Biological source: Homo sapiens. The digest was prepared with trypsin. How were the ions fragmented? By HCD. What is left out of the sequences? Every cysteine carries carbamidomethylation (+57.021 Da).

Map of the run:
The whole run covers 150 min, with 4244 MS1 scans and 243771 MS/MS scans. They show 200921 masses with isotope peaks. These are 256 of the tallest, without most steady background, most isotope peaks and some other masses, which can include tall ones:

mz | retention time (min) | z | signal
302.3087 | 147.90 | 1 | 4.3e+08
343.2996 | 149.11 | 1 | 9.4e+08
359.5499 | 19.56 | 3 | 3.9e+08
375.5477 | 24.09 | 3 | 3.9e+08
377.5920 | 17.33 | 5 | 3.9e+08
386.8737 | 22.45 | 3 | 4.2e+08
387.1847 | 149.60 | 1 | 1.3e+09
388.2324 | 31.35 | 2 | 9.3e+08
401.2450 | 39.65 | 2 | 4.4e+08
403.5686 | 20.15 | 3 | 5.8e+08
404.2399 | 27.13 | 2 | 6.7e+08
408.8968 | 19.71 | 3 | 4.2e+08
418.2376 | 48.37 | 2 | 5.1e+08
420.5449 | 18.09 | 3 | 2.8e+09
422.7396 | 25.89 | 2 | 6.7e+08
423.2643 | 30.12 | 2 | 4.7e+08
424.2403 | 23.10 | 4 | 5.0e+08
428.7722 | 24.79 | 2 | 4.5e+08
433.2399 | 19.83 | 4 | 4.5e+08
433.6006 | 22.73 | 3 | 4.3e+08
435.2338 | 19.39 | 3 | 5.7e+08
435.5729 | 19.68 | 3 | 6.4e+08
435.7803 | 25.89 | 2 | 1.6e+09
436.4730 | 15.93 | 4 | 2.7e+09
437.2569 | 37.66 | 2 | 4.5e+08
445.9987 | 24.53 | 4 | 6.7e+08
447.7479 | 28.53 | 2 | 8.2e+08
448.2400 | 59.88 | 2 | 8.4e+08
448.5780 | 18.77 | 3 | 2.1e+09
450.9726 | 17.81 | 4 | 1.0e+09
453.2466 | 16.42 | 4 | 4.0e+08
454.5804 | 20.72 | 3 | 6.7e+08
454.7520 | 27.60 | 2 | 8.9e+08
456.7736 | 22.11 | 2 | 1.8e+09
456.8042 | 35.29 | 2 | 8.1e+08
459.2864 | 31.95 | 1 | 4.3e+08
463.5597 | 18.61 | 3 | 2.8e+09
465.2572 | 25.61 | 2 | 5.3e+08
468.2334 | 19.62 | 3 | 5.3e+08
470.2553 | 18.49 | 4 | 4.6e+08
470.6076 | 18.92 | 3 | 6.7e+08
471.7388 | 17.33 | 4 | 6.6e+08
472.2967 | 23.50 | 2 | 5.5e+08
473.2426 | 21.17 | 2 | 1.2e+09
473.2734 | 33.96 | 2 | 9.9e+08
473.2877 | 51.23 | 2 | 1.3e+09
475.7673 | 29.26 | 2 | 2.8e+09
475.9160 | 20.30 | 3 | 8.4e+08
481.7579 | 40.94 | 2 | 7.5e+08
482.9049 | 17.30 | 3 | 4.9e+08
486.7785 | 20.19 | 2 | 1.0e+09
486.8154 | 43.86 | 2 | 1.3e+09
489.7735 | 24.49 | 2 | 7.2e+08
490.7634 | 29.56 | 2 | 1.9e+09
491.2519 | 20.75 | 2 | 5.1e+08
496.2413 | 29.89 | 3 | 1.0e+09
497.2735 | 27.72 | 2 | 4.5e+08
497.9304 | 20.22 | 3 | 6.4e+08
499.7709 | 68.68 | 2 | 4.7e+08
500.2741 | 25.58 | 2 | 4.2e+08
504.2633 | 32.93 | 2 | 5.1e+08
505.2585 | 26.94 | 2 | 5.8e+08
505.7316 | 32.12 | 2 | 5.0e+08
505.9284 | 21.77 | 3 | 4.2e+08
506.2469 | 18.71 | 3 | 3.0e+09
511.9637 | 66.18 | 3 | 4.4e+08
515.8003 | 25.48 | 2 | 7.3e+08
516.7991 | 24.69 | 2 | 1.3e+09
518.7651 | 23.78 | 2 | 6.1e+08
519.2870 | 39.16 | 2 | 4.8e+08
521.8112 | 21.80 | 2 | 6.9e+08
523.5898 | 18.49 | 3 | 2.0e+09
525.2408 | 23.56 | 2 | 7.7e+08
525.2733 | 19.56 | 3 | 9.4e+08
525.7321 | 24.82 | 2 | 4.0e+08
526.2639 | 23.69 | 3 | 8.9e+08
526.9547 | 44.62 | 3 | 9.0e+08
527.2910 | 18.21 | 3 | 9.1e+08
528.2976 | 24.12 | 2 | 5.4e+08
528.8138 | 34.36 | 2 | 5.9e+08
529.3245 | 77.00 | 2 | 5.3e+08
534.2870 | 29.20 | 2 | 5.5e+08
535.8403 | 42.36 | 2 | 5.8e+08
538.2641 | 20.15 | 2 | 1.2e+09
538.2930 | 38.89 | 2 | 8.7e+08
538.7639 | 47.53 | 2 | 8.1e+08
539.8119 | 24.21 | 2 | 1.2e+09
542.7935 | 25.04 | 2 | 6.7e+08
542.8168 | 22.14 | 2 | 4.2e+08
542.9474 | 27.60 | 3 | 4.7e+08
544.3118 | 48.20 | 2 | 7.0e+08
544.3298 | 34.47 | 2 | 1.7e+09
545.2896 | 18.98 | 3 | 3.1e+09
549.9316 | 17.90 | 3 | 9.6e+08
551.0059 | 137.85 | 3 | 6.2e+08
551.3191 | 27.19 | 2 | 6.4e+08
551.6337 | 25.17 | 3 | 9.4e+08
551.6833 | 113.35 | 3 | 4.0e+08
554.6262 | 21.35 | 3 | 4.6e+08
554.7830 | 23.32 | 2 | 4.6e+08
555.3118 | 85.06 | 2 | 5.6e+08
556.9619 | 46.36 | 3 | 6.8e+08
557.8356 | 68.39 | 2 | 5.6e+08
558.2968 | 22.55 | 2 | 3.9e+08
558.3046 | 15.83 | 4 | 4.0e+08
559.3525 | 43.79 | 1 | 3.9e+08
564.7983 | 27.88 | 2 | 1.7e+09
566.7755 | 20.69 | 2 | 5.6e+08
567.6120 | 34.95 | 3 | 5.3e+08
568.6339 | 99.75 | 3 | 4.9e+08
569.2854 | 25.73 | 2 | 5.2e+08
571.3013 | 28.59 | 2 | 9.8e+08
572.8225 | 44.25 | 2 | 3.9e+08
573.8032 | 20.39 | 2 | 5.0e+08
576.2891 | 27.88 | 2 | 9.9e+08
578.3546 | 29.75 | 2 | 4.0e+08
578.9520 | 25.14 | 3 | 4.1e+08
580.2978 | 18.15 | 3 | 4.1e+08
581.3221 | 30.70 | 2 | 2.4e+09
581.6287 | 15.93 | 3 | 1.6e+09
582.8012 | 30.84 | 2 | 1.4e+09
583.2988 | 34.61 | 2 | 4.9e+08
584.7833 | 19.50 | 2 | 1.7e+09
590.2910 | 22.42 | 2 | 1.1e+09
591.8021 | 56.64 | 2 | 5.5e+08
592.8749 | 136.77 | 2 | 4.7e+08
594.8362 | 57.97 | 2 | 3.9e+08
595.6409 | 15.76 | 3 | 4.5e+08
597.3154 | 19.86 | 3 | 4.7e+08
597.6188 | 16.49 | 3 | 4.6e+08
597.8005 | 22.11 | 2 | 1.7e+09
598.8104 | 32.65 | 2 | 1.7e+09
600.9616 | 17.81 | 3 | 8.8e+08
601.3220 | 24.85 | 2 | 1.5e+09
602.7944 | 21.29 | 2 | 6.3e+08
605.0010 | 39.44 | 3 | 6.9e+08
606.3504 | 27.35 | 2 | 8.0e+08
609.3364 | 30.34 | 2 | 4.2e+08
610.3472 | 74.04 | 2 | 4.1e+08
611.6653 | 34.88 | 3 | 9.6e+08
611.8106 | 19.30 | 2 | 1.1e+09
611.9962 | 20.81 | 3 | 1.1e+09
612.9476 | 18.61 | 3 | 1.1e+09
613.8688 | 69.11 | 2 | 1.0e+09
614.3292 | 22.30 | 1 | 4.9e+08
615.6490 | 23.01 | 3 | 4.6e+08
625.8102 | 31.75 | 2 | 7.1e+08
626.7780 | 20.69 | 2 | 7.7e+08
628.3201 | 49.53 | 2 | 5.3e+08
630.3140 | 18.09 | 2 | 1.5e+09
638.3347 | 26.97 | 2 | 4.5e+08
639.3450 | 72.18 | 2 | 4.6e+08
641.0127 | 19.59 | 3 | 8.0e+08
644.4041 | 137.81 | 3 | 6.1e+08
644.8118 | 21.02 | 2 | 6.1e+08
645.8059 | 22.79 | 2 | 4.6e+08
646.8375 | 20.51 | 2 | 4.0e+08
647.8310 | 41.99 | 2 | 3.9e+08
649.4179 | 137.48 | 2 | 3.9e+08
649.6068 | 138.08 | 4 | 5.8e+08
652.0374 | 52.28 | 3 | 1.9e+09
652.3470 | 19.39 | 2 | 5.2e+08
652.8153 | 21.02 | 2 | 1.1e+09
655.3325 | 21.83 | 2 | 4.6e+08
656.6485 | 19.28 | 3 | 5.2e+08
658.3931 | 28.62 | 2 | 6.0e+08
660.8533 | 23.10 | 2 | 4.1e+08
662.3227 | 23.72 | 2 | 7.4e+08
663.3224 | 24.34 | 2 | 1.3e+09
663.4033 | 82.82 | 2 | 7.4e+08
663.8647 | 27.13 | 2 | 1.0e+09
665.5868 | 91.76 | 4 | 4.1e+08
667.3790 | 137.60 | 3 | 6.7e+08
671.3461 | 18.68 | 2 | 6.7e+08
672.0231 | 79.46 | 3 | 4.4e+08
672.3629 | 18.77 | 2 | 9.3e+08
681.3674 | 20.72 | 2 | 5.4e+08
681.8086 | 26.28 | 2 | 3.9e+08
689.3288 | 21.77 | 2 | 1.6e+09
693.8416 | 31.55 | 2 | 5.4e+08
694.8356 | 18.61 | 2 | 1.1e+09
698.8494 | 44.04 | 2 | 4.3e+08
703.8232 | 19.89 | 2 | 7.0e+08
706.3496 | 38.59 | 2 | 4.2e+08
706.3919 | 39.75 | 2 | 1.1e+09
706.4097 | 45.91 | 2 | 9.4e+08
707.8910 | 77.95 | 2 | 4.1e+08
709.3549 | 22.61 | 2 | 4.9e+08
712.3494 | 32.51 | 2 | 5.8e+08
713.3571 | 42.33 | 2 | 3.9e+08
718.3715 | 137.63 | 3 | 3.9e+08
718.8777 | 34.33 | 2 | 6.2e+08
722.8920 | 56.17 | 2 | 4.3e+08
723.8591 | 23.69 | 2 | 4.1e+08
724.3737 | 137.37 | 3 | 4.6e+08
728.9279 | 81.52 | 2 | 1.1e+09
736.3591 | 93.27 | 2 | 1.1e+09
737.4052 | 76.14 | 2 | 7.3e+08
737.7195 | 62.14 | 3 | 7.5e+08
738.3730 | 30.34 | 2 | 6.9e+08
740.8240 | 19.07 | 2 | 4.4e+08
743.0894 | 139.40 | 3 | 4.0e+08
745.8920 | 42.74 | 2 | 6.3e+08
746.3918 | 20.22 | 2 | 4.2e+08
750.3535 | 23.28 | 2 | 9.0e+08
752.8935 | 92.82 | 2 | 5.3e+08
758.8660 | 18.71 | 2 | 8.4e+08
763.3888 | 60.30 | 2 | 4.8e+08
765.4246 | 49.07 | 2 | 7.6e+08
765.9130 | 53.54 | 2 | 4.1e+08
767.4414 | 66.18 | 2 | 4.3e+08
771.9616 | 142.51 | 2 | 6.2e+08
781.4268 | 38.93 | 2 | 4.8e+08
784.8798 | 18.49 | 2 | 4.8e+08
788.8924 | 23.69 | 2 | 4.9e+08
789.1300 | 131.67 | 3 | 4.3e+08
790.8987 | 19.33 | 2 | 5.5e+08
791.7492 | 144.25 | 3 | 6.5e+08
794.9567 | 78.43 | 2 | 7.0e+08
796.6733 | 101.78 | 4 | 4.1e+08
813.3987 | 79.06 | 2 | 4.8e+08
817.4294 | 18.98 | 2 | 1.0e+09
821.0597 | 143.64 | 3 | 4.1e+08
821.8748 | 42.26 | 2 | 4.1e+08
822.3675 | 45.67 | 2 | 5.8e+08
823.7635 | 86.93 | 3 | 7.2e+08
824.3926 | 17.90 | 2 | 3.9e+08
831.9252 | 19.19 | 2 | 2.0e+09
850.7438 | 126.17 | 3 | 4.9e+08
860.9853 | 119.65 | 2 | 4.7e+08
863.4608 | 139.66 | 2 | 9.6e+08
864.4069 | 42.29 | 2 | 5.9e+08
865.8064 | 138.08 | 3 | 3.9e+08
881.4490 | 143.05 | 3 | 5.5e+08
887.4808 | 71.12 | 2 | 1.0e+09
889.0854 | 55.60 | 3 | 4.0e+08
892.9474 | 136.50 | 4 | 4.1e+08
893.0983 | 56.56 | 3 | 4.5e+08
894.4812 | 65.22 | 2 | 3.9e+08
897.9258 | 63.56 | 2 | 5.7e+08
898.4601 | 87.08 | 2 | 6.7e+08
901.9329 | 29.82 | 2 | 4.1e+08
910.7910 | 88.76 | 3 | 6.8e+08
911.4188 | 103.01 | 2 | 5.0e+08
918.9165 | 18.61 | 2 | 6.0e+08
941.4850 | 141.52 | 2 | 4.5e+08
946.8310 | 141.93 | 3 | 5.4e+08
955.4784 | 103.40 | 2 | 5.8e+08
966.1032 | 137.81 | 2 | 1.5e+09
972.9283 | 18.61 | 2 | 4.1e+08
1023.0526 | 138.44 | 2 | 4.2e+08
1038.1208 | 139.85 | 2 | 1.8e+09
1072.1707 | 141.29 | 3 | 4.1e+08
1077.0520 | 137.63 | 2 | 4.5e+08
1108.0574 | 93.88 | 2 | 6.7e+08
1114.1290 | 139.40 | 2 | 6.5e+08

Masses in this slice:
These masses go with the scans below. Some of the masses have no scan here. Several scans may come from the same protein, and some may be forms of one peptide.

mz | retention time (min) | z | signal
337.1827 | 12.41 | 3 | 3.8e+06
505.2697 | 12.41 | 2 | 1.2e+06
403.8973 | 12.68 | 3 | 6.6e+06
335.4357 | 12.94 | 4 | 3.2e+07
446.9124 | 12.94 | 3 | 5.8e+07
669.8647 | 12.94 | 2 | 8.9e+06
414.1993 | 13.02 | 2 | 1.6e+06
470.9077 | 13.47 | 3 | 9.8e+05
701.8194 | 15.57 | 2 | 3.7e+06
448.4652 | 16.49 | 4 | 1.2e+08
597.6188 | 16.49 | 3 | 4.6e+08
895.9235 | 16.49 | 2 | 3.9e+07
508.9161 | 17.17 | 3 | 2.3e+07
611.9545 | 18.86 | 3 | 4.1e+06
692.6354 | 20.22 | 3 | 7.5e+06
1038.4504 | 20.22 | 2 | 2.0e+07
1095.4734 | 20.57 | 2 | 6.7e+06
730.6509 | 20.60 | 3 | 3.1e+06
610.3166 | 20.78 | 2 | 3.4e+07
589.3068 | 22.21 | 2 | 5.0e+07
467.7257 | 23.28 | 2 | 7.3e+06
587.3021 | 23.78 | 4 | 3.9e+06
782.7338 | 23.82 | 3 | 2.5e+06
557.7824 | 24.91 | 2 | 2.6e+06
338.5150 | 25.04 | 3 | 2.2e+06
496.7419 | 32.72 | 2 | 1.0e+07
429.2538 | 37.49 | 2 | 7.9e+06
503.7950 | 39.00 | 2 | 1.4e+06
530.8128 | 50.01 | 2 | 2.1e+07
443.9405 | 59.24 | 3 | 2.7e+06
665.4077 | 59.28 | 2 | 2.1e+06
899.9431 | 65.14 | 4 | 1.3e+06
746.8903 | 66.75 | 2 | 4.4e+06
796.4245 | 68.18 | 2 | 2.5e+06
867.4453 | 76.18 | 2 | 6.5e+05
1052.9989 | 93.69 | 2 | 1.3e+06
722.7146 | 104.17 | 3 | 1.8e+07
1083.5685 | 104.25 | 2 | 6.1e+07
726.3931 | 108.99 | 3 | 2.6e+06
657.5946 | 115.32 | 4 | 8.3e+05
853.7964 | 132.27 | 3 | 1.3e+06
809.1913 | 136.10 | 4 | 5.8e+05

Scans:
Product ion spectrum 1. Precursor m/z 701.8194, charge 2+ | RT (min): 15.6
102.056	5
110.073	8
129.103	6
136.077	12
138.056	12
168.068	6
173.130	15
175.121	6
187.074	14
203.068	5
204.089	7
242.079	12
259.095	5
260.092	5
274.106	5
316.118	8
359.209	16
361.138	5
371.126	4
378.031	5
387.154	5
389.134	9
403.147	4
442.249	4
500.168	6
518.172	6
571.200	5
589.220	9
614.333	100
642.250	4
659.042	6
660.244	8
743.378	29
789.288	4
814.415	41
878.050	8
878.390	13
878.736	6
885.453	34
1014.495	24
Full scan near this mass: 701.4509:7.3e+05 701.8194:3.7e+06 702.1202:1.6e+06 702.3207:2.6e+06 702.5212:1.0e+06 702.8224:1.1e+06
Identified fragments: y1 175.121; y3 359.209; y6 614.333; y7 743.378; y8 814.415; y9 885.453; y10 1014.495; b2 203.068; b3 260.092; b4 389.134; b5 518.172; b6 589.220; b7 660.244; b8 789.288; b3-H2O 242.079; b4-H2O 371.126; b5-H2O 500.168; b6-H2O 571.200; b7-H2O 642.250; a4 361.138; int. GE 187.074; int. EE 259.095; int. SGE 274.106; int. GEE 316.118; int. GEEA 387.154; imm E 102.056
Peptide candidates:
- DSGEEAAEPSAPSR: secure, 99%
From: Nuclear factor NF-kappa-B p100 subunit (NFKB2, Q00653)

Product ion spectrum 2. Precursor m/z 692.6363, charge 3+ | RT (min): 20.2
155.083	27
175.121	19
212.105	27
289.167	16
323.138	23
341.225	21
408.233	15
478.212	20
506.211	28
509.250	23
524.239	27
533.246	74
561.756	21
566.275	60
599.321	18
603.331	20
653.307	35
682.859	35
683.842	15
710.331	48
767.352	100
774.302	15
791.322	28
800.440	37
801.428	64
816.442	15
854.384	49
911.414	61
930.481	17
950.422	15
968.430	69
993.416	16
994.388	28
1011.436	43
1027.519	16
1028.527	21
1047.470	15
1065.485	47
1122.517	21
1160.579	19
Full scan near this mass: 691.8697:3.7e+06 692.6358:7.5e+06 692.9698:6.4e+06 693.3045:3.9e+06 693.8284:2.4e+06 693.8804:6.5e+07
Identified fragments: y1 175.121; y3 289.167; y5 509.250; y6 566.275; y7 653.307; y8 710.331; y9 767.352; y10 854.384; y11 911.414; y12 968.430; y13 1065.485; y13++ 533.246; y14 1122.517; y14++ 561.756; b5 506.211; b9 791.322; y12-H2O 950.422; y13-H2O 1047.470; y13-H2O++ 524.239; b9-NH3 774.302; b11-NH3 994.388; int. GP 155.083; int. GGP 212.105
Peptide candidates:
- MGGPYGGGNYGPGGSGGSGGYGGR: secure, 99%
From: Heterogeneous nuclear ribonucleoproteins A2/B1 (HNRNPA2B1, P22626)

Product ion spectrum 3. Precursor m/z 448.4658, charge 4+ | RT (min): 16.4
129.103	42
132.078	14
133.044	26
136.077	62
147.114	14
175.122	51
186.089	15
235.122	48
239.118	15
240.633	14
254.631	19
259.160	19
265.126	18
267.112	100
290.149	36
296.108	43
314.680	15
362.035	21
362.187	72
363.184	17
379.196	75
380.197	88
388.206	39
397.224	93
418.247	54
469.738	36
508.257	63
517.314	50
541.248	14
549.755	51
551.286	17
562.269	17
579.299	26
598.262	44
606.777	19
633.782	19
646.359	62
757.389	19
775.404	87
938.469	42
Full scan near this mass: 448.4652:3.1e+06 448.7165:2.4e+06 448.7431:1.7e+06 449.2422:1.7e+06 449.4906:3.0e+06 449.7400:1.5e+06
Identified fragments: y1 175.122; y2 290.149; y3 418.247; y4 517.314; y4++ 259.160; y5 646.359; y6 775.404; y6++ 388.206; y7 938.469; y7++ 469.738; y8++ 549.755; y9++ 606.777; b2 267.112; b3 380.197; b4 508.257; b4++ 254.631; b5 579.299; y5-H2O++ 314.680; y6-H2O 757.389; y6-H2O++ 379.196; y9-NH3++ 598.262; y10-NH3++ 633.782; b3-H2O 362.187; b5-NH3 562.269; a2 239.118; int. AN 186.089; imm C(cam) 133.044; imm Y 136.077
Peptide candidates:
- HELQANCYEEVKDR: secure, 99%
From: Cofilin-1 (CFL1, P23528)

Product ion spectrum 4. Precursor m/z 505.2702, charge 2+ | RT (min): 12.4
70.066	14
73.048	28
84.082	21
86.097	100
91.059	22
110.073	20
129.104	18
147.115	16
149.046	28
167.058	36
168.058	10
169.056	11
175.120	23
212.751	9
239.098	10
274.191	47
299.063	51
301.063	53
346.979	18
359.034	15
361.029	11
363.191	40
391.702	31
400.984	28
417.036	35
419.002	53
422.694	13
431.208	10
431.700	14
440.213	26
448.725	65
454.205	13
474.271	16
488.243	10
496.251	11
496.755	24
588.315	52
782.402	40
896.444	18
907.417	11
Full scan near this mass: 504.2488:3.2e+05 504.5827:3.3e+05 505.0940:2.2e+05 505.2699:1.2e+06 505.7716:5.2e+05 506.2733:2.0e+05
Identified fragments: y1 175.120; y2 274.191; y4 474.271; y5 588.315; y6++ 363.191; y7 782.402; y7++ 391.702; y8 896.444; y8++ 448.725; y8-NH3++ 440.213; precursor-NH3++ 496.755; imm L/I 86.097; imm H 110.073
Peptide candidates:
- INGHNAEVR: secure, 99%
From: Heterogeneous nuclear ribonucleoproteins A2/B1 (HNRNPA2B1, P22626)

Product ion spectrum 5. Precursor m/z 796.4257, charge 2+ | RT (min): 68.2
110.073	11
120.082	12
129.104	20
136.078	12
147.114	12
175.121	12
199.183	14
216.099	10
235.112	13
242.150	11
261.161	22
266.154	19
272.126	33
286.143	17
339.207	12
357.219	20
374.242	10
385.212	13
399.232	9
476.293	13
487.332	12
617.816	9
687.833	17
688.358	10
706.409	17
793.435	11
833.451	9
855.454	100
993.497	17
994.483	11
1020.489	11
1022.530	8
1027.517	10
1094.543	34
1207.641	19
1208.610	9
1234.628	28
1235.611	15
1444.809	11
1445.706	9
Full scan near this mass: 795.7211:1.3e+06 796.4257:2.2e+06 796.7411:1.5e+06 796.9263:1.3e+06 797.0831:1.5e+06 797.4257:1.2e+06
Identified fragments: y1 147.114; y2 261.161; y3 374.242; y4 487.332; y7 833.451; y8 993.497; y9 1094.543; y10 1207.641; b3 272.126; b4 385.212; b13 1445.706; y1-H2O 129.104; y3-NH3 357.219; int. DGL 286.143
Peptide candidates:
- VDGLLTCCSVLINK: secure, 99%
From: N(G),N(G)-dimethylarginine dimethylaminohydrolase 1 (DDAH1, O94760)

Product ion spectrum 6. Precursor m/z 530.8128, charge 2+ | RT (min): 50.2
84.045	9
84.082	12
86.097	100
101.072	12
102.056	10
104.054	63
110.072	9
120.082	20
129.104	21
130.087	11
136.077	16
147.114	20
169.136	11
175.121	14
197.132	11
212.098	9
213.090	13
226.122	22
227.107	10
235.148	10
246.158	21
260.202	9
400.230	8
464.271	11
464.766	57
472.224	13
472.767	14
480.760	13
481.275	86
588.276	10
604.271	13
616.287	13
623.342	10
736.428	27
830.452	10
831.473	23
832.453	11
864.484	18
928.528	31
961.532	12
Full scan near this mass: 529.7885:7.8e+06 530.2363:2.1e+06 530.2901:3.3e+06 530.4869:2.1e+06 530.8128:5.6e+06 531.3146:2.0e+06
Identified fragments: y1 147.114; y2 260.202; y7 864.484; y8 961.532; y8++ 481.275; b2 197.132; y1-H2O 129.104; y1-NH3 130.087; y8-NH3++ 472.767; a2 169.136; imm K-NH3 84.082; imm L/I 86.097; imm Y 136.077
Peptide candidates:
- VPDVYLNLK: probable, 95%
From: Ciliogenesis and planar polarity effector 1 (CPLANE1, Q9H799)

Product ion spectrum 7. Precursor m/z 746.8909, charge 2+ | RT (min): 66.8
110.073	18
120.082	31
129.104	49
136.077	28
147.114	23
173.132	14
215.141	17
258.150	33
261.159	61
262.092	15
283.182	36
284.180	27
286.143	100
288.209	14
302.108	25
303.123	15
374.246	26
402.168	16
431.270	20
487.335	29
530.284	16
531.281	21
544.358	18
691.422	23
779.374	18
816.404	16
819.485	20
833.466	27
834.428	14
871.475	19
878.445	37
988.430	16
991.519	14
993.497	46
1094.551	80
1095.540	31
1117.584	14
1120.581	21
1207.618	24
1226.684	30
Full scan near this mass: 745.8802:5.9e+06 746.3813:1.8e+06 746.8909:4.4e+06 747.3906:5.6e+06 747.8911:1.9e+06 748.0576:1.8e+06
Against scan 5, this peptide measures about 99.07 Da lighter. The peaks in common include scan 5's y1, y2, y3, y4, y7, y8 and y9. Shifted by that mass: scan 5's b4 to 286.143 (b3 here).
Identified fragments: y1 147.114; y2 261.159; y3 374.246; y4 487.335; y7 833.466; y8 993.497; y9 1094.551; b3 286.143; y1-H2O 129.104; b9-H2O 988.430; a3 258.150
Peptide candidates:
- DGLLTCCSVLINK: secure, 99%
From: N(G),N(G)-dimethylarginine dimethylaminohydrolase 1 (DDAH1, O94760)

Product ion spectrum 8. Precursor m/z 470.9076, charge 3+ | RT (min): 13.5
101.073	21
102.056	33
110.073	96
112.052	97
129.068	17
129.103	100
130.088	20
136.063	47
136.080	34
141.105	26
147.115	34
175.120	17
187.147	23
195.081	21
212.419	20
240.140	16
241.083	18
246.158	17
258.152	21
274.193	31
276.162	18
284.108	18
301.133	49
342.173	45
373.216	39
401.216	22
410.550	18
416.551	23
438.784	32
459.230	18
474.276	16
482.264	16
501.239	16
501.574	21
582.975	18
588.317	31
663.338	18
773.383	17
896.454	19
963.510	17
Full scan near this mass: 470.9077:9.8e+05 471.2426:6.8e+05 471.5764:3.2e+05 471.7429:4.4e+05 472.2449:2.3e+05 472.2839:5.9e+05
Against scan 4, the neutral mass is about 401.18 Da heavier. Recurring here: scan 4's y1, y4 and y5.
Identified fragments: y1 175.120; y4 474.276; y5 588.317; b2 301.133; imm E 102.056; imm H 110.073
Peptide candidates:
- YHTINGHNAEVR: probable, 90%
From: Heterogeneous nuclear ribonucleoproteins A2/B1 (HNRNPA2B1, P22626)

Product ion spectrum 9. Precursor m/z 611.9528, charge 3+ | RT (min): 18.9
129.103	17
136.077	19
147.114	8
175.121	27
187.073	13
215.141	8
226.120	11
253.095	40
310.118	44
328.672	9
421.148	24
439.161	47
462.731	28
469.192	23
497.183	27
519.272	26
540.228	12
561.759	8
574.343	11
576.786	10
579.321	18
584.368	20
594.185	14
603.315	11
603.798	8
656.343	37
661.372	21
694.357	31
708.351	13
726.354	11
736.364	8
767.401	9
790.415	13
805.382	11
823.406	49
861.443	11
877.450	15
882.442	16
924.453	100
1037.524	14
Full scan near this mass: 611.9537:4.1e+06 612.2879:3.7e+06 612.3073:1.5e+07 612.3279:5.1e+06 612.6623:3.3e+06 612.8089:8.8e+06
Identified fragments: -
Peptide candidates: unidentified

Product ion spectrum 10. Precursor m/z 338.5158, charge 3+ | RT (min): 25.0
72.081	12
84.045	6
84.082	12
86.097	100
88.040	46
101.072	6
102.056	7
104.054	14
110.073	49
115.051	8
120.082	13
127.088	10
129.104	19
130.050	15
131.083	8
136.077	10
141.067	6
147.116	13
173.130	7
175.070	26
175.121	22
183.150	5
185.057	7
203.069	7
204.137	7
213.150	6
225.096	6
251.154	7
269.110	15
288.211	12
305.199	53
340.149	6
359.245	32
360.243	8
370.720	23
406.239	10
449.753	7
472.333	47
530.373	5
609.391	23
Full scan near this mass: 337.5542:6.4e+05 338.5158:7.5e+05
Identified fragments: y1 175.121; y3 359.245; y4 472.333; y5 609.391; y5++ 305.199; y6++ 370.720; y7++ 406.239; y8++ 449.753; b2 203.069; b2-H2O 185.057; a1 88.040; int. HL 251.154; int. MH 269.110; int. AMH 340.149; imm L/I 86.097; imm M 104.054; imm H 110.073
Peptide candidates:
- DSAMHLALR: secure, 99%
From: Nuclear factor NF-kappa-B p100 subunit (NFKB2, Q00653)

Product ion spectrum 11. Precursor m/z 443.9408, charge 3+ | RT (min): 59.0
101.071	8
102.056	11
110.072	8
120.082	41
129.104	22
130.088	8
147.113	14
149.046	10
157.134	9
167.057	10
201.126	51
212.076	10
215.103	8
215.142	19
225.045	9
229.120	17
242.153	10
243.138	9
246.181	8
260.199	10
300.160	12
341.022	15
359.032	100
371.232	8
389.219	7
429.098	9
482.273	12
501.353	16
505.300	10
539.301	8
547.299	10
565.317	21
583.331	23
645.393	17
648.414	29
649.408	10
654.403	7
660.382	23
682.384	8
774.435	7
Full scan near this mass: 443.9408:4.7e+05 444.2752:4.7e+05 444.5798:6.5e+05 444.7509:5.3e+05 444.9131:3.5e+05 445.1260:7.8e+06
Identified fragments: y1 147.113; y2 260.199; y5 648.414; b4 482.273; b5 583.331; b6 682.384; y1-H2O 129.104; y1-NH3 130.088; y3-NH3 371.232; b5-H2O 565.317; a1 102.056; int. FLQ 389.219; imm Q 101.071; imm F 120.082
Peptide candidates:
- ERPVTVFLQLK: secure, 99%
From: Nuclear factor NF-kappa-B p100 subunit (NFKB2, Q00653)

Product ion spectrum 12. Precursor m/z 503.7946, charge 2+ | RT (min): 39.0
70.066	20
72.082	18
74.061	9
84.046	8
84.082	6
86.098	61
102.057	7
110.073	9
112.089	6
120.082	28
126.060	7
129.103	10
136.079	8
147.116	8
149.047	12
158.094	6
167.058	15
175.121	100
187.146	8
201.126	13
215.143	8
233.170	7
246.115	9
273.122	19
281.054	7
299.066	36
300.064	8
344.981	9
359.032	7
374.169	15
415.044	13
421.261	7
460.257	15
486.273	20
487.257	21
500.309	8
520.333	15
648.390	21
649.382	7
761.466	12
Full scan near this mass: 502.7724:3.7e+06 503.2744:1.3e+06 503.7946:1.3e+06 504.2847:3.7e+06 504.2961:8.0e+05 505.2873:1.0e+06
Identified fragments: y1 175.121; y3 421.261; y4 520.333; y5 648.390; b5 487.257; y1-NH3 158.094; int. TL-CO 187.146; int. TL 215.143; imm V 72.082; imm T 74.061; imm Q-NH3 84.046; imm L/I 86.098; imm R-NH3 112.089; imm F 120.082
Peptide candidates:
- SGTLQVFVR: secure, 99%
From: Nephronectin (NPNT, Q6UXI9)

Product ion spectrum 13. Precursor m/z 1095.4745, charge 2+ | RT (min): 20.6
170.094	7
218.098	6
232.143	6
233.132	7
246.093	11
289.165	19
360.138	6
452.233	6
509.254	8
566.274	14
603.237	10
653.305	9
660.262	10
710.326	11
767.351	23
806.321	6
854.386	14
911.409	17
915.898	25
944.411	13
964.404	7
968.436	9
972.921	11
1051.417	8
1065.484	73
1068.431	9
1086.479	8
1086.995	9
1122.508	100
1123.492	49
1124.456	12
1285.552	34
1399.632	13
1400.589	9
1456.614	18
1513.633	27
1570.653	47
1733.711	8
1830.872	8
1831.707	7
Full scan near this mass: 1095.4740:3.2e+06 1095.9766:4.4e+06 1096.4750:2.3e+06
Relative to scan 2, the neutral mass is about 114.05 Da heavier. Shared peaks include that scan's y7, y8, y9, y10, y11, y12, y13 and y14.
Identified fragments: y2 232.143; y3 289.165; y4 452.233; y5 509.254; y6 566.274; y7 653.305; y8 710.326; y9 767.351; y10 854.386; y11 911.409; y12 968.436; y13 1065.484; y14 1122.508; y15 1285.552; y16 1399.632; y17 1456.614; y18 1513.633; y19 1570.653; y20 1733.711; y21++ 915.898; y22++ 944.411; y23++ 972.921; b2 246.093; b4 360.138; b11 1068.431; y23-NH3++ 964.404; b6-NH3 603.237; b7-NH3 660.262; b11-NH3 1051.417; a2 218.098; precursor-H2O++ 1086.479
Peptide candidates:
- NMGGPYGGGNYGPGGSGGSGGYGGR: secure, 99%
From: Heterogeneous nuclear ribonucleoproteins A2/B1 (HNRNPA2B1, P22626)

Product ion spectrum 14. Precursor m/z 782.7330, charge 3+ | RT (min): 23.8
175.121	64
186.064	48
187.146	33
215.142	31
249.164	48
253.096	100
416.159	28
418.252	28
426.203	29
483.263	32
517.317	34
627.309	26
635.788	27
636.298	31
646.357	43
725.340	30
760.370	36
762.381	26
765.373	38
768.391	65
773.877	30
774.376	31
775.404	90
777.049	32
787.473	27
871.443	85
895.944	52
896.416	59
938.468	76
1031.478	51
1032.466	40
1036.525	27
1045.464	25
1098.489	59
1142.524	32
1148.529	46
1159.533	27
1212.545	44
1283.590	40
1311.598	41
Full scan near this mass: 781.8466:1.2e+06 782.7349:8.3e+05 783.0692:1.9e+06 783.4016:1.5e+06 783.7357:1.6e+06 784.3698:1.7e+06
Against scan 3, this peptide measures about 555.34 Da heavier. Recurring here: scan 3's y1, y3, y4, y5, y6 and y7.
Identified fragments: y1 175.121; y3 418.252; y4 517.317; y5 646.357; y6 775.404; y7 938.468; y8 1098.489; y9 1212.545; y10 1283.590; b2 215.142; a2 187.146; precursor-NH3+++ 777.049
Peptide candidates:
- LTGIK[+43.0058]HELQANCYEEVKDR: probable, 85%
From: Cofilin-1 (CFL1, P23528)

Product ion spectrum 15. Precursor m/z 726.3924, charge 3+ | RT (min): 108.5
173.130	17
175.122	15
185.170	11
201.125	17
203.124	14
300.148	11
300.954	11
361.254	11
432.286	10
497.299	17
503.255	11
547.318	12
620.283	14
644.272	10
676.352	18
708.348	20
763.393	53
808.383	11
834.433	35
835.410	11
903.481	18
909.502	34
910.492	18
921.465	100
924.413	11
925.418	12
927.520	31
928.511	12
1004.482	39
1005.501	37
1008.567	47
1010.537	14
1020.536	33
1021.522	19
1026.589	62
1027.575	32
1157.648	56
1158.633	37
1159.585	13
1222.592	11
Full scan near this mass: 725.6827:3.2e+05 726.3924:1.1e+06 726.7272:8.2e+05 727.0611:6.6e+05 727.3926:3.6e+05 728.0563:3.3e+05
Identified fragments: y4 432.286; y5 547.318; y7 763.393; y8 834.433; y9 921.465; y10 1020.536; b8 927.520; b9 1026.589; b8-H2O 909.502; a2 185.170
Peptide candidates:
- VIFHPVFSVMVSASEDATIK: probable, 90%
From: Platelet-activating factor acetylhydrolase IB subunit beta (PAFAH1B1, P43034)

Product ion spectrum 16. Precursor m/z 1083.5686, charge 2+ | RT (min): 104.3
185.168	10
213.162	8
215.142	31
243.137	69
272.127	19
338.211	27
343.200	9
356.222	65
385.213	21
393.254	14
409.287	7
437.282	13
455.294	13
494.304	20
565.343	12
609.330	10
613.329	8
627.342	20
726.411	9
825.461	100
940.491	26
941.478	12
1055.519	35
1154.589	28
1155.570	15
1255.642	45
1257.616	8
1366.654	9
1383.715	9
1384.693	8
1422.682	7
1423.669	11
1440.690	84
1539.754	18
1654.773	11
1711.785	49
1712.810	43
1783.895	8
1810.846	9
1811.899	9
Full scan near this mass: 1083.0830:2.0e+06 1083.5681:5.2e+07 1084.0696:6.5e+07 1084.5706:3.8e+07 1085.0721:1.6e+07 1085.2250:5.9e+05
Identified fragments: y3 393.254; y4 494.304; y5 565.343; y7 825.461; y8 940.491; y9 1055.519; y10 1154.589; y11 1255.642; b2 243.137; b3 356.222; b4 455.294; b6 627.342; b7 726.411; y12-NH3 1366.654; b3-H2O 338.211; b4-H2O 437.282; b6-H2O 609.330; a2 215.142; int. LV-CO 185.168; int. LV 213.162; int. VGD 272.127; int. LVGD 385.213
Peptide candidates:
- EILVGDVGQTVDDPYATFVK: secure, 99%
From: Cofilin-1 (CFL1, P23528)

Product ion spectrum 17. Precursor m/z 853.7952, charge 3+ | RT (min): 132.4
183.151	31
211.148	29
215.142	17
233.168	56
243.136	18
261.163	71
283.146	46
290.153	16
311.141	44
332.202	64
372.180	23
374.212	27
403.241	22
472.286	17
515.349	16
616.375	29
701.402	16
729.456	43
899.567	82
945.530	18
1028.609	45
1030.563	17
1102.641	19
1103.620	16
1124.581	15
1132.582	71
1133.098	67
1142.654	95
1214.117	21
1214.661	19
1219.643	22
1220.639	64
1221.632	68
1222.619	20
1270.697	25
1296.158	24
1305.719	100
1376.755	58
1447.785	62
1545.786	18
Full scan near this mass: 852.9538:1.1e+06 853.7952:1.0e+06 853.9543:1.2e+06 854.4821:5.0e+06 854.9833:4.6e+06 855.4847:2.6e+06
Identified fragments: y4 472.286; y9 945.530; y12 1270.697; b11 1030.563
Peptide candidates:
- APGSLVISAYAVCPDITATVTPDLK: uncertain, 60%
From: Phosphoribosylformylglycinamidine synthase (PFAS, O15067), if the peptide is right

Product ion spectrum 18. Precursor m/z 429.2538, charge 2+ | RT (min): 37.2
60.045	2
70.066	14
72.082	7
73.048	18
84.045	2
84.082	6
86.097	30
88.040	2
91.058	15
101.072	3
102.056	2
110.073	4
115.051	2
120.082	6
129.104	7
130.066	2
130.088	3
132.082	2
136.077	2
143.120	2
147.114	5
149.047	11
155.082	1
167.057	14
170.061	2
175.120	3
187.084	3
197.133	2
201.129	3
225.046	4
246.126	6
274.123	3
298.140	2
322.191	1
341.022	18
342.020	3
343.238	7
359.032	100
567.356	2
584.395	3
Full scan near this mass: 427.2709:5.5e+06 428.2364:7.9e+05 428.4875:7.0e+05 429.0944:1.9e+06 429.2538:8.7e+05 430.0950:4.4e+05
Identified fragments: y1 147.114; y3 343.238; b2 274.123; y1-H2O 129.104; y1-NH3 130.088; y5-NH3 567.356; a2 246.126; imm S 60.045; imm P 70.066; imm V 72.082; imm Q-NH3 84.045; imm K-NH3 84.082; imm L/I 86.097; imm Q 101.072
Peptide candidates:
- WSQLPVK: favoured, 65%
From: Ciliogenesis and planar polarity effector 1 (CPLANE1, Q9H799), if the peptide is right

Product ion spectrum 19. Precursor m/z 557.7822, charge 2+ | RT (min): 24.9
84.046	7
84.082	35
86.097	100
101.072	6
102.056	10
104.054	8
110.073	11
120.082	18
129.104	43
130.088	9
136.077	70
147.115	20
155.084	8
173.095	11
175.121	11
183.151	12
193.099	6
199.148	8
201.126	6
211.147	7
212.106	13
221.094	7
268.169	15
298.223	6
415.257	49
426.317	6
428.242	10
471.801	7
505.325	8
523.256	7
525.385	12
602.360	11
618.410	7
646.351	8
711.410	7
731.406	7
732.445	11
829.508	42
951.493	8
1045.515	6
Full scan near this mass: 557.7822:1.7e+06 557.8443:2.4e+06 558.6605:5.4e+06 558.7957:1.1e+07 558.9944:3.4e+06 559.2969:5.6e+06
Identified fragments: y1 147.115; y6 602.360; y7 731.406; y9 951.493; b2 221.094; y1-H2O 129.104; y1-NH3 130.088; a2 193.099; imm E-H2O 84.046; imm K-NH3 84.082; imm L/I 86.097; imm E 102.056; imm Y 136.077
Peptide candidates:
- YGYEGIDAVK: probable, 90%
From: Eukaryotic translation initiation factor 2 subunit 1 (EIF2S1, P05198)

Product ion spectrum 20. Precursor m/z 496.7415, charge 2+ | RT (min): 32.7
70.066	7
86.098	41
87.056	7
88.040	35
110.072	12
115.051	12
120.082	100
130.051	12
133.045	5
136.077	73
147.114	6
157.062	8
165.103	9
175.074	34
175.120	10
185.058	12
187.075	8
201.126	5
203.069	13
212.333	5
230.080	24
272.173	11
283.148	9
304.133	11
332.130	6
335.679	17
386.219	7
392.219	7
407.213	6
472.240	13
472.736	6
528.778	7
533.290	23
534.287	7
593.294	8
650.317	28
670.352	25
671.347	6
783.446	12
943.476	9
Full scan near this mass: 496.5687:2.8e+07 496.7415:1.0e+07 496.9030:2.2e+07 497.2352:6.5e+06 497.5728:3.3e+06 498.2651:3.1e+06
Identified fragments: y1 175.120; y3 407.213; y4 593.294; y5 650.317; b2 115.051; b3 230.080; a2 87.056; imm L/I 86.098; imm D 88.040
Peptide candidates:
- GGDLGWMTR: secure, 99%
From: Peptidyl-prolyl cis-trans isomerase NIMA-interacting 4 (PIN4, Q9Y237)

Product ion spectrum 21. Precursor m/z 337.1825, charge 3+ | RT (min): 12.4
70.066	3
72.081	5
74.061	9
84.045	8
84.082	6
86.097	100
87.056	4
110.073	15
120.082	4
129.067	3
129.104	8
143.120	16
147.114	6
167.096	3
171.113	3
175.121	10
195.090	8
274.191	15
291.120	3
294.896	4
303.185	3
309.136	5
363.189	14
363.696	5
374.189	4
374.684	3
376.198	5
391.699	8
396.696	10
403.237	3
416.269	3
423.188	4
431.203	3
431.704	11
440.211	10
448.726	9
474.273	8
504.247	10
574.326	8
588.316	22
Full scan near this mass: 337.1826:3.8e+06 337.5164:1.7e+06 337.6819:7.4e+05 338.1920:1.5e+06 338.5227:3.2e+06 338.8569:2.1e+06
Same neutral mass as scan 4, in a different charge state and at about the same time. Recurring here: that scan's y1, y2, y4, y5, y6++, y7++ and y8++.
Identified fragments: y1 175.121; y2 274.191; y3 403.237; y4 474.273; y5 588.316; y6++ 363.189; y7++ 391.699; y8++ 448.726; y8-NH3++ 440.211; int. GH-CO 167.096; int. GH 195.090; int. NGH 309.136; imm V 72.081; imm E-H2O 84.045; imm L/I 86.097; imm N 87.056; imm H 110.073
Peptide candidates:
- INGHNAEVR: secure, 99%
From: Heterogeneous nuclear ribonucleoproteins A2/B1 (HNRNPA2B1, P22626)

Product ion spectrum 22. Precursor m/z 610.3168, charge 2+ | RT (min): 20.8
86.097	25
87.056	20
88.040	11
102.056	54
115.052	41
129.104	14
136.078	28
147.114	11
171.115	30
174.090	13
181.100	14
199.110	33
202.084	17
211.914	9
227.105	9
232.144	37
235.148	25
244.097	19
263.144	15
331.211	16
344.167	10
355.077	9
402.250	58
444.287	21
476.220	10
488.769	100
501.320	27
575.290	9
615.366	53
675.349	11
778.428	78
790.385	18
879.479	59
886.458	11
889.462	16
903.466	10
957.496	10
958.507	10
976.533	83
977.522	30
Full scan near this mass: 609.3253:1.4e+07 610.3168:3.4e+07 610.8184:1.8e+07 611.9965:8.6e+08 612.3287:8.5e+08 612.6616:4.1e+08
Identified fragments: y2 232.144; y3 331.211; y4 402.250; y5 501.320; y6 615.366; y7 778.428; y8 879.479; y9 976.533; y9++ 488.769; b2 115.052; b3 244.097; a2 87.056; int. VA 171.115; int. PT-H2O 181.100; int. PT 199.110; int. EP 227.105; int. PTYN 476.220; int. PTYNV 575.290; imm E 102.056; imm Y 136.078
Peptide candidates:
- GGEPTYNVAVGR: secure, 99%
From: Profilin-2 (PFN2, P35080)

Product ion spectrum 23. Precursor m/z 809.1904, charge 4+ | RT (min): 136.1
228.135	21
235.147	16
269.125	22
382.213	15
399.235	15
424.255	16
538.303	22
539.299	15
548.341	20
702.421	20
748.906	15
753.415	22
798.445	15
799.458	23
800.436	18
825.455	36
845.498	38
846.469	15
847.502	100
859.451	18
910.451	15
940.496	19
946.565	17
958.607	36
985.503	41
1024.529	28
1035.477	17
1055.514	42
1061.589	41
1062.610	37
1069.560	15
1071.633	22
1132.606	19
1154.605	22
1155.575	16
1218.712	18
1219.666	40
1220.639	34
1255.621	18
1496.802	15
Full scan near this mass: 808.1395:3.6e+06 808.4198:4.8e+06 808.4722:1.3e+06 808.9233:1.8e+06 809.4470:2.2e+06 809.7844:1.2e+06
Identified fragments: y7 825.455; y9 1055.514; y11 1255.621; b3 399.235; b8 940.496; b2-NH3 269.125; b3-NH3 382.213
Peptide candidates:
- K[+43.0058]NIILEEGKEILVGDVGQTVDDPYATFVK: outside chance, 35%
From: Cofilin-1 (CFL1, P23528), if the peptide is right

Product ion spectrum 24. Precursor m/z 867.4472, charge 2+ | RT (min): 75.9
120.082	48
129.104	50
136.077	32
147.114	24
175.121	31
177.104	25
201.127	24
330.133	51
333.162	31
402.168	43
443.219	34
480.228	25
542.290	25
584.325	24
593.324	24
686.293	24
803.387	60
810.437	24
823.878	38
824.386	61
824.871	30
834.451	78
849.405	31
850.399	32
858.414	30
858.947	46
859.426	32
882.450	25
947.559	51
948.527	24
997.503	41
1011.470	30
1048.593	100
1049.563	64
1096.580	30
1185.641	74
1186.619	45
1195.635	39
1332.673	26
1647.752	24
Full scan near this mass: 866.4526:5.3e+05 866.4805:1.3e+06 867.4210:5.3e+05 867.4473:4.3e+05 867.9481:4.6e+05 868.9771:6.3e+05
Identified fragments: y1 175.121; y7 834.451; y9 1048.593; y10 1185.641; y10++ 593.324; b4 402.168; b6 686.293; y10-H2O++ 584.325; imm F 120.082
Peptide candidates:
- DSQAFHTIGVEFLNR: probable, 85%
From: Ras-related protein Rab-9B (RAB9B, Q9NP90)

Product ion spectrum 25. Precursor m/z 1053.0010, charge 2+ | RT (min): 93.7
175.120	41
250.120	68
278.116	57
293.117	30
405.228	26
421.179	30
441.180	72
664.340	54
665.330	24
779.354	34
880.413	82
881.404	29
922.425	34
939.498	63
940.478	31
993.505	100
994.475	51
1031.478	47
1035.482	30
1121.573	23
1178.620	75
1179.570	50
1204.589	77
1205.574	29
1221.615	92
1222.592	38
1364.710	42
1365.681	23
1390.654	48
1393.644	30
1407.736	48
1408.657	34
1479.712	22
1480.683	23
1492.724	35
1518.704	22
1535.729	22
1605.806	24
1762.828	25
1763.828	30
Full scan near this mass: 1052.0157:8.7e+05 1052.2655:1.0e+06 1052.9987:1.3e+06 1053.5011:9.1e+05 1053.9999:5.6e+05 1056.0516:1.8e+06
Identified fragments: y1 175.120; y3 405.228; y5 664.340; y6 779.354; y7 880.413; y8 993.505; y10 1221.615; y12 1535.729; b2 278.116; b3 441.180; y10-NH3 1204.589; y11-NH3 1390.654; y12-NH3 1518.704; a2 250.120; int. YE 293.117
Peptide candidates:
- NYYEQWGK[+43.0058]LTDCVVMR: favoured, 65%
From: Heterogeneous nuclear ribonucleoproteins A2/B1 (HNRNPA2B1, P22626), if the peptide is right

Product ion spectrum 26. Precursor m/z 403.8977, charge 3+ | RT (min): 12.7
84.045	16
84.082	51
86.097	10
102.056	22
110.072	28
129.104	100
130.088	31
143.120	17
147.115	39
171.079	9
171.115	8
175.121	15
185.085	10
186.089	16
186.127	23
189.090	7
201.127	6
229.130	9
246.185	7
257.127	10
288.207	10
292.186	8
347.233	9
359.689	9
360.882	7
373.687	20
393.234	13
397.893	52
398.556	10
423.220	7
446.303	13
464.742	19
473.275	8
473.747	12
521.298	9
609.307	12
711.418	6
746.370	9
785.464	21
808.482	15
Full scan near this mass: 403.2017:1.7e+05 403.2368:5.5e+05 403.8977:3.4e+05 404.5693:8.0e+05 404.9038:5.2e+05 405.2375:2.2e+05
Identified fragments: y1 147.115; y2 246.185; y3 347.233; y4 446.303; y5++ 292.186; y7 711.418; y8 808.482; y11+++ 360.882; y1-H2O 129.104; y1-NH3 130.088; b7-H2O 609.307; b8-H2O 746.370; b8-H2O++ 373.687; b9-H2O++ 423.220; b10-H2O++ 473.747; a1 102.056; a2 189.090; precursor-H2O+++ 397.893; int. GK 186.127; int. VT 201.127; imm E-H2O 84.045; imm K-NH3 84.082; imm H 110.072
Peptide candidates:
- ESGKPGAHVTVK: secure, 99%
From: Heterogeneous nuclear ribonucleoproteins A2/B1 (HNRNPA2B1, P22626)

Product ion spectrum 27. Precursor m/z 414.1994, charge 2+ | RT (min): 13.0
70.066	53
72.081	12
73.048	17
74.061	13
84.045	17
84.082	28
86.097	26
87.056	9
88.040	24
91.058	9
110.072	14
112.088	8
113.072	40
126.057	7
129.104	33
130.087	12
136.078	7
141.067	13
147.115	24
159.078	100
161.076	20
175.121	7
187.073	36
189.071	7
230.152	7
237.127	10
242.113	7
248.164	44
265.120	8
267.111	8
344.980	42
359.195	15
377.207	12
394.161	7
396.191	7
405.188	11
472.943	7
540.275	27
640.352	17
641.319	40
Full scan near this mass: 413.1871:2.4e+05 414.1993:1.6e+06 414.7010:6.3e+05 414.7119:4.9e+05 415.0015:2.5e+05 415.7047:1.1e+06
Identified fragments: y1 147.115; y2 248.164; y3 377.207; y4 540.275; y5 641.319; b2 187.073; y1-H2O 129.104; y1-NH3 130.087; y2-H2O 230.152; y3-H2O 359.195; a1 88.040; a2 159.078; precursor-H2O++ 405.188; int. TY-CO 237.127; int. TY 265.120; imm T 74.061; imm E-H2O 84.045; imm K-NH3 84.082; imm Y 136.078
Peptide candidates:
- DATYETK: secure, 99%
From: Cofilin-1 (CFL1, P23528) (or a close relative)

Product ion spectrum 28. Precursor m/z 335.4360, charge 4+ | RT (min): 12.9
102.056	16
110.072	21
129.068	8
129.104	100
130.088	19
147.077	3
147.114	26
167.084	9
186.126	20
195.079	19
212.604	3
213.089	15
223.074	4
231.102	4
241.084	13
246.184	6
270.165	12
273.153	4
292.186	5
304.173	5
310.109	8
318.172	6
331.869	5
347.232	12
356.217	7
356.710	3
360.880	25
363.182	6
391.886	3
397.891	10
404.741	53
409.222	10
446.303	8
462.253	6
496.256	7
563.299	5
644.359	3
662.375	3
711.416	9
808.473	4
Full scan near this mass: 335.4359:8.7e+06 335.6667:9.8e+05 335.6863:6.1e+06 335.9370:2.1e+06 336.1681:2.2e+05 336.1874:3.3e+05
Compared with scan 26, this peptide measures about 129.04 Da heavier. Shared peaks include scan 26's y1, y2, y3, y4, y5++, y7, y8 and y11+++.
Identified fragments: y1 147.114; y2 246.184; y3 347.232; y4 446.303; y5++ 292.186; y7 711.416; y7++ 356.217; y8 808.473; y8++ 404.741; y8+++ 270.165; y10+++ 331.869; y11+++ 360.880; y1-H2O 129.104; y1-NH3 130.088; b2-H2O 241.084; a1 102.056; a2 231.102; int. GA 129.068; int. GK 186.126; int. PGAH 363.182; int. AHVT 409.222; int. PGAHV 462.253; int. PGAHVT 563.299; imm H 110.072
Peptide candidates:
- EESGKPGAHVTVK: secure, 99%
From: Heterogeneous nuclear ribonucleoproteins A2/B1 (HNRNPA2B1, P22626)

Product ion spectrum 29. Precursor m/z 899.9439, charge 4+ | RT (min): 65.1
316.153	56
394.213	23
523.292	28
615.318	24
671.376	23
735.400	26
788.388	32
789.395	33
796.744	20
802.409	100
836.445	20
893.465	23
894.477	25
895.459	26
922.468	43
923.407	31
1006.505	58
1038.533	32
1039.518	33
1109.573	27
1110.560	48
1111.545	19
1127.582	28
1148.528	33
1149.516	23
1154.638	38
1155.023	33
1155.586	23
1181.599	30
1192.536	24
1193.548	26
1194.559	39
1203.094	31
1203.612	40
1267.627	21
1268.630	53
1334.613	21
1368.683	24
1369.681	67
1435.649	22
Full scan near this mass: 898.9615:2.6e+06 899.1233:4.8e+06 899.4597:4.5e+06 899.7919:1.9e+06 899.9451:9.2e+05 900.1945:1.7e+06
Identified fragments: y7 735.400; y8 836.445; y11 1127.582; y18++ 922.468; y18+++ 615.318; y20++ 1006.505; y25++ 1203.094; y25+++ 802.409; y11-H2O 1109.573; y11-NH3 1110.560; int. PPGAA 394.213
Peptide candidates:
- GYEWDAGDVGAAPPGAAPAPGIFSSQPGHTPHPAASR: uncertain, 60%
From: Apoptosis regulator Bcl-2 (BCL2, P10415), if the peptide is right

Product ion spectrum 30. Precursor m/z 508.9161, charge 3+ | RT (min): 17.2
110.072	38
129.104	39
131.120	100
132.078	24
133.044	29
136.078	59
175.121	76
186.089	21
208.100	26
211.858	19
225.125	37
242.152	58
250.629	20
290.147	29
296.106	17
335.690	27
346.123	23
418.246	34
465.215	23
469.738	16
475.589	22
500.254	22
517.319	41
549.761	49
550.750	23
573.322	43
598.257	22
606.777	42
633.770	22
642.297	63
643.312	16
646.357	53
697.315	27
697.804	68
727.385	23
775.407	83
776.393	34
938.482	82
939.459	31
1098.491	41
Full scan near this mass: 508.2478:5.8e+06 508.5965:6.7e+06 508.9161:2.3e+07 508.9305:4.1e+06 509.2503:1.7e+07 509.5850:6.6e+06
Compared with scan 3, the neutral mass is about 266.11 Da lighter. The peaks in common include scan 3's y3, y4, y5, y6, y7, y7++, y8++ and y9++. Shifted by that mass: that scan's b4 to 242.152 (b2 here).
Identified fragments: y1 175.121; y2 290.147; y3 418.246; y4 517.319; y5 646.357; y6 775.407; y7 938.482; y7++ 469.738; y8 1098.491; y8++ 549.761; y9++ 606.777; y10++ 642.297; b2 242.152; y9-NH3++ 598.257; y11-H2O++ 697.315; y11-NH3++ 697.804; b2-NH3 225.125; int. AN 186.089; int. ANC 346.123; imm C(cam) 133.044; imm Y 136.078
Peptide candidates:
- LQANCYEEVKDR: secure, 99%
From: Cofilin-1 (CFL1, P23528)

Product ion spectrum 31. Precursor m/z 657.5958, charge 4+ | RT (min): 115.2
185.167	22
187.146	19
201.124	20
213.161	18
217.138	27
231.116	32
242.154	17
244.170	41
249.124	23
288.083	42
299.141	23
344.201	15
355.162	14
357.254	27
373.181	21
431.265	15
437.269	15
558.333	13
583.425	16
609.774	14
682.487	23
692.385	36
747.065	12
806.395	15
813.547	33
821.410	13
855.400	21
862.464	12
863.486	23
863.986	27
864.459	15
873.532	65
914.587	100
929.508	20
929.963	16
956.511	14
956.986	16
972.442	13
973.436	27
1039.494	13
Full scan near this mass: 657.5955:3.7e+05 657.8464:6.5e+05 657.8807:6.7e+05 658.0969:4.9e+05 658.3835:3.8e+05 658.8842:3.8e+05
Identified fragments: y4 431.265; y8 873.532; y8++ 437.269; y12++ 692.385; y15++ 863.486; y17++ 956.511; a2 249.124; int. PFV 344.201; y15++ 13C 863.986
Peptide candidates:
- EFIYYADVKDPEHFPFVVLGNK: uncertain, 60%
From: Ras-related protein Rab-9B (RAB9B, Q9NP90), if the peptide is right

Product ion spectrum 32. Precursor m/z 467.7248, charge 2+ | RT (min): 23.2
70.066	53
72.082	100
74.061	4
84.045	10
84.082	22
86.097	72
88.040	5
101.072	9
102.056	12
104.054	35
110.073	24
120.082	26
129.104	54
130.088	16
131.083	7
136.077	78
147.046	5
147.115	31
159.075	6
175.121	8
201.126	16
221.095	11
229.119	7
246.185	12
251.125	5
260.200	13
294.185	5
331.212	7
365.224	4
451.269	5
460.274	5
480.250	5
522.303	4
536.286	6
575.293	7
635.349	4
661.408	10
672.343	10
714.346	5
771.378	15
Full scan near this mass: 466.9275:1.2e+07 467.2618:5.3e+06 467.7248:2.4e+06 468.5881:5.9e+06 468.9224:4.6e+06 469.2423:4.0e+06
Identified fragments: y1 147.115; y2 294.185; y3 365.224; y4 480.250; y7 771.378; b2 221.095; y1-H2O 129.104; y1-NH3 130.088; imm K-NH3 84.082; imm D 88.040; imm F 120.082; imm Y 136.077
Peptide candidates:
- YGAYDAFK: probable, 95%
From: Eukaryotic translation initiation factor 2 subunit 1 (EIF2S1, P05198)

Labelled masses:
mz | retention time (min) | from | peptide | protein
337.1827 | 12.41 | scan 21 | INGHNAEVR | HNRNPA2B1
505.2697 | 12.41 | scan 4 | INGHNAEVR | HNRNPA2B1
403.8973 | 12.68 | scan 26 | ESGKPGAHVTVK | HNRNPA2B1
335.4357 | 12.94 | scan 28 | EESGKPGAHVTVK | HNRNPA2B1
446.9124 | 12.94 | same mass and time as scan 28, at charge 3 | EESGKPGAHVTVK | HNRNPA2B1
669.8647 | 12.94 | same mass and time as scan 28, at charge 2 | EESGKPGAHVTVK | HNRNPA2B1
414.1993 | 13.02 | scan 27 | DATYETK | CFL1 (or a close relative)
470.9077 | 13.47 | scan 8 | YHTINGHNAEVR | HNRNPA2B1
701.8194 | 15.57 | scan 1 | DSGEEAAEPSAPSR | NFKB2
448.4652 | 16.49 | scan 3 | HELQANCYEEVKDR | CFL1
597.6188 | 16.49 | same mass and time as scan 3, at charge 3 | HELQANCYEEVKDR | CFL1
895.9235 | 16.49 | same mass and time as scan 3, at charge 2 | HELQANCYEEVKDR | CFL1
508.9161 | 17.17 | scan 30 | LQANCYEEVKDR | CFL1
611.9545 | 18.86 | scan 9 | unknown | -
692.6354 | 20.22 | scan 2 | MGGPYGGGNYGPGGSGGSGGYGGR | HNRNPA2B1
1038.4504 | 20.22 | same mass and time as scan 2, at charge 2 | MGGPYGGGNYGPGGSGGSGGYGGR | HNRNPA2B1
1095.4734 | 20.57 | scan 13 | NMGGPYGGGNYGPGGSGGSGGYGGR | HNRNPA2B1
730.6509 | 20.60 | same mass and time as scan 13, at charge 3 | NMGGPYGGGNYGPGGSGGSGGYGGR | HNRNPA2B1
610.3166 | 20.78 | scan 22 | GGEPTYNVAVGR | PFN2
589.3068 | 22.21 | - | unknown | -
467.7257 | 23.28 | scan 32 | YGAYDAFK | EIF2S1
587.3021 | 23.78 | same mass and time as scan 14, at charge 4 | LTGIK[+43.0058]HELQANCYEEVKDR | CFL1
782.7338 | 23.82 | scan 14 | LTGIK[+43.0058]HELQANCYEEVKDR | CFL1
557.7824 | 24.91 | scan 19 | YGYEGIDAVK | EIF2S1
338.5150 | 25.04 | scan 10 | DSAMHLALR | NFKB2
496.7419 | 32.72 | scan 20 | GGDLGWMTR | PIN4
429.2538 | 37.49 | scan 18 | WSQLPVK (uncertain) | CPLANE1, if the peptide is right
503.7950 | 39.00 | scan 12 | SGTLQVFVR | NPNT
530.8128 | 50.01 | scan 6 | VPDVYLNLK | CPLANE1
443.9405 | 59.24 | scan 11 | ERPVTVFLQLK | NFKB2
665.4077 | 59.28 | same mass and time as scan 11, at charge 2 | ERPVTVFLQLK | NFKB2
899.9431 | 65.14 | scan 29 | GYEWDAGDVGAAPPGAAPAPGIFSSQPGHTPHPAASR (uncertain) | BCL2, if the peptide is right
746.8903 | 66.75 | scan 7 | DGLLTCCSVLINK | DDAH1
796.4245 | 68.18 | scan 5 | VDGLLTCCSVLINK | DDAH1
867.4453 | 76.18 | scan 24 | DSQAFHTIGVEFLNR | RAB9B
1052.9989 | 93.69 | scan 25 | NYYEQWGK[+43.0058]LTDCVVMR (uncertain) | HNRNPA2B1, if the peptide is right
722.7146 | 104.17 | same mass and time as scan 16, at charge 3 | EILVGDVGQTVDDPYATFVK | CFL1
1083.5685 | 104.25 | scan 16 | EILVGDVGQTVDDPYATFVK | CFL1
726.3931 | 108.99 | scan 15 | VIFHPVFSVMVSASEDATIK | PAFAH1B1
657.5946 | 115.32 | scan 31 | EFIYYADVKDPEHFPFVVLGNK (uncertain) | RAB9B, if the peptide is right
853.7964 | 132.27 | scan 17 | APGSLVISAYAVCPDITATVTPDLK (uncertain) | PFAS, if the peptide is right
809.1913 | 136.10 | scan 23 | K[+43.0058]NIILEEGKEILVGDVGQTVDDPYATFVK (only a guess) | CFL1, if the peptide is right

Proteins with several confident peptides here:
- Scans 1, 10 and 11: 3 peptides of Nuclear factor NF-kappa-B p100 subunit (NFKB2, Q00653). These scans cover residues 300-310, 415-428 and 561-569 of its 900 residues.
- Scans 2, 4, 8, 13, 21, 26 and 28: 6 peptides of Heterogeneous nuclear ribonucleoproteins A2/B1 (HNRNPA2B1, P22626). These scans cover residues 100-112, 174-185 and 326-350 of its 353 residues. Scan 25 may belong here too.
- Scans 3, 14, 16, 27 and 30: 5 peptides of Cofilin-1 (CFL1, P23528). These scans cover residues 54-73, 86-92 and 128-146 of its 166 residues. 1 of the peptides could also come from a close relative. Scan 23 may belong here too.
- Scans 5 and 7: 2 peptides of N(G),N(G)-dimethylarginine dimethylaminohydrolase 1 (DDAH1, O94760). These scans cover residues 268-281 of its 285 residues.
- Scans 19 and 32: 2 peptides of Eukaryotic translation initiation factor 2 subunit 1 (EIF2S1, P05198). These scans cover residues 147-154 and 200-209 of its 315 residues.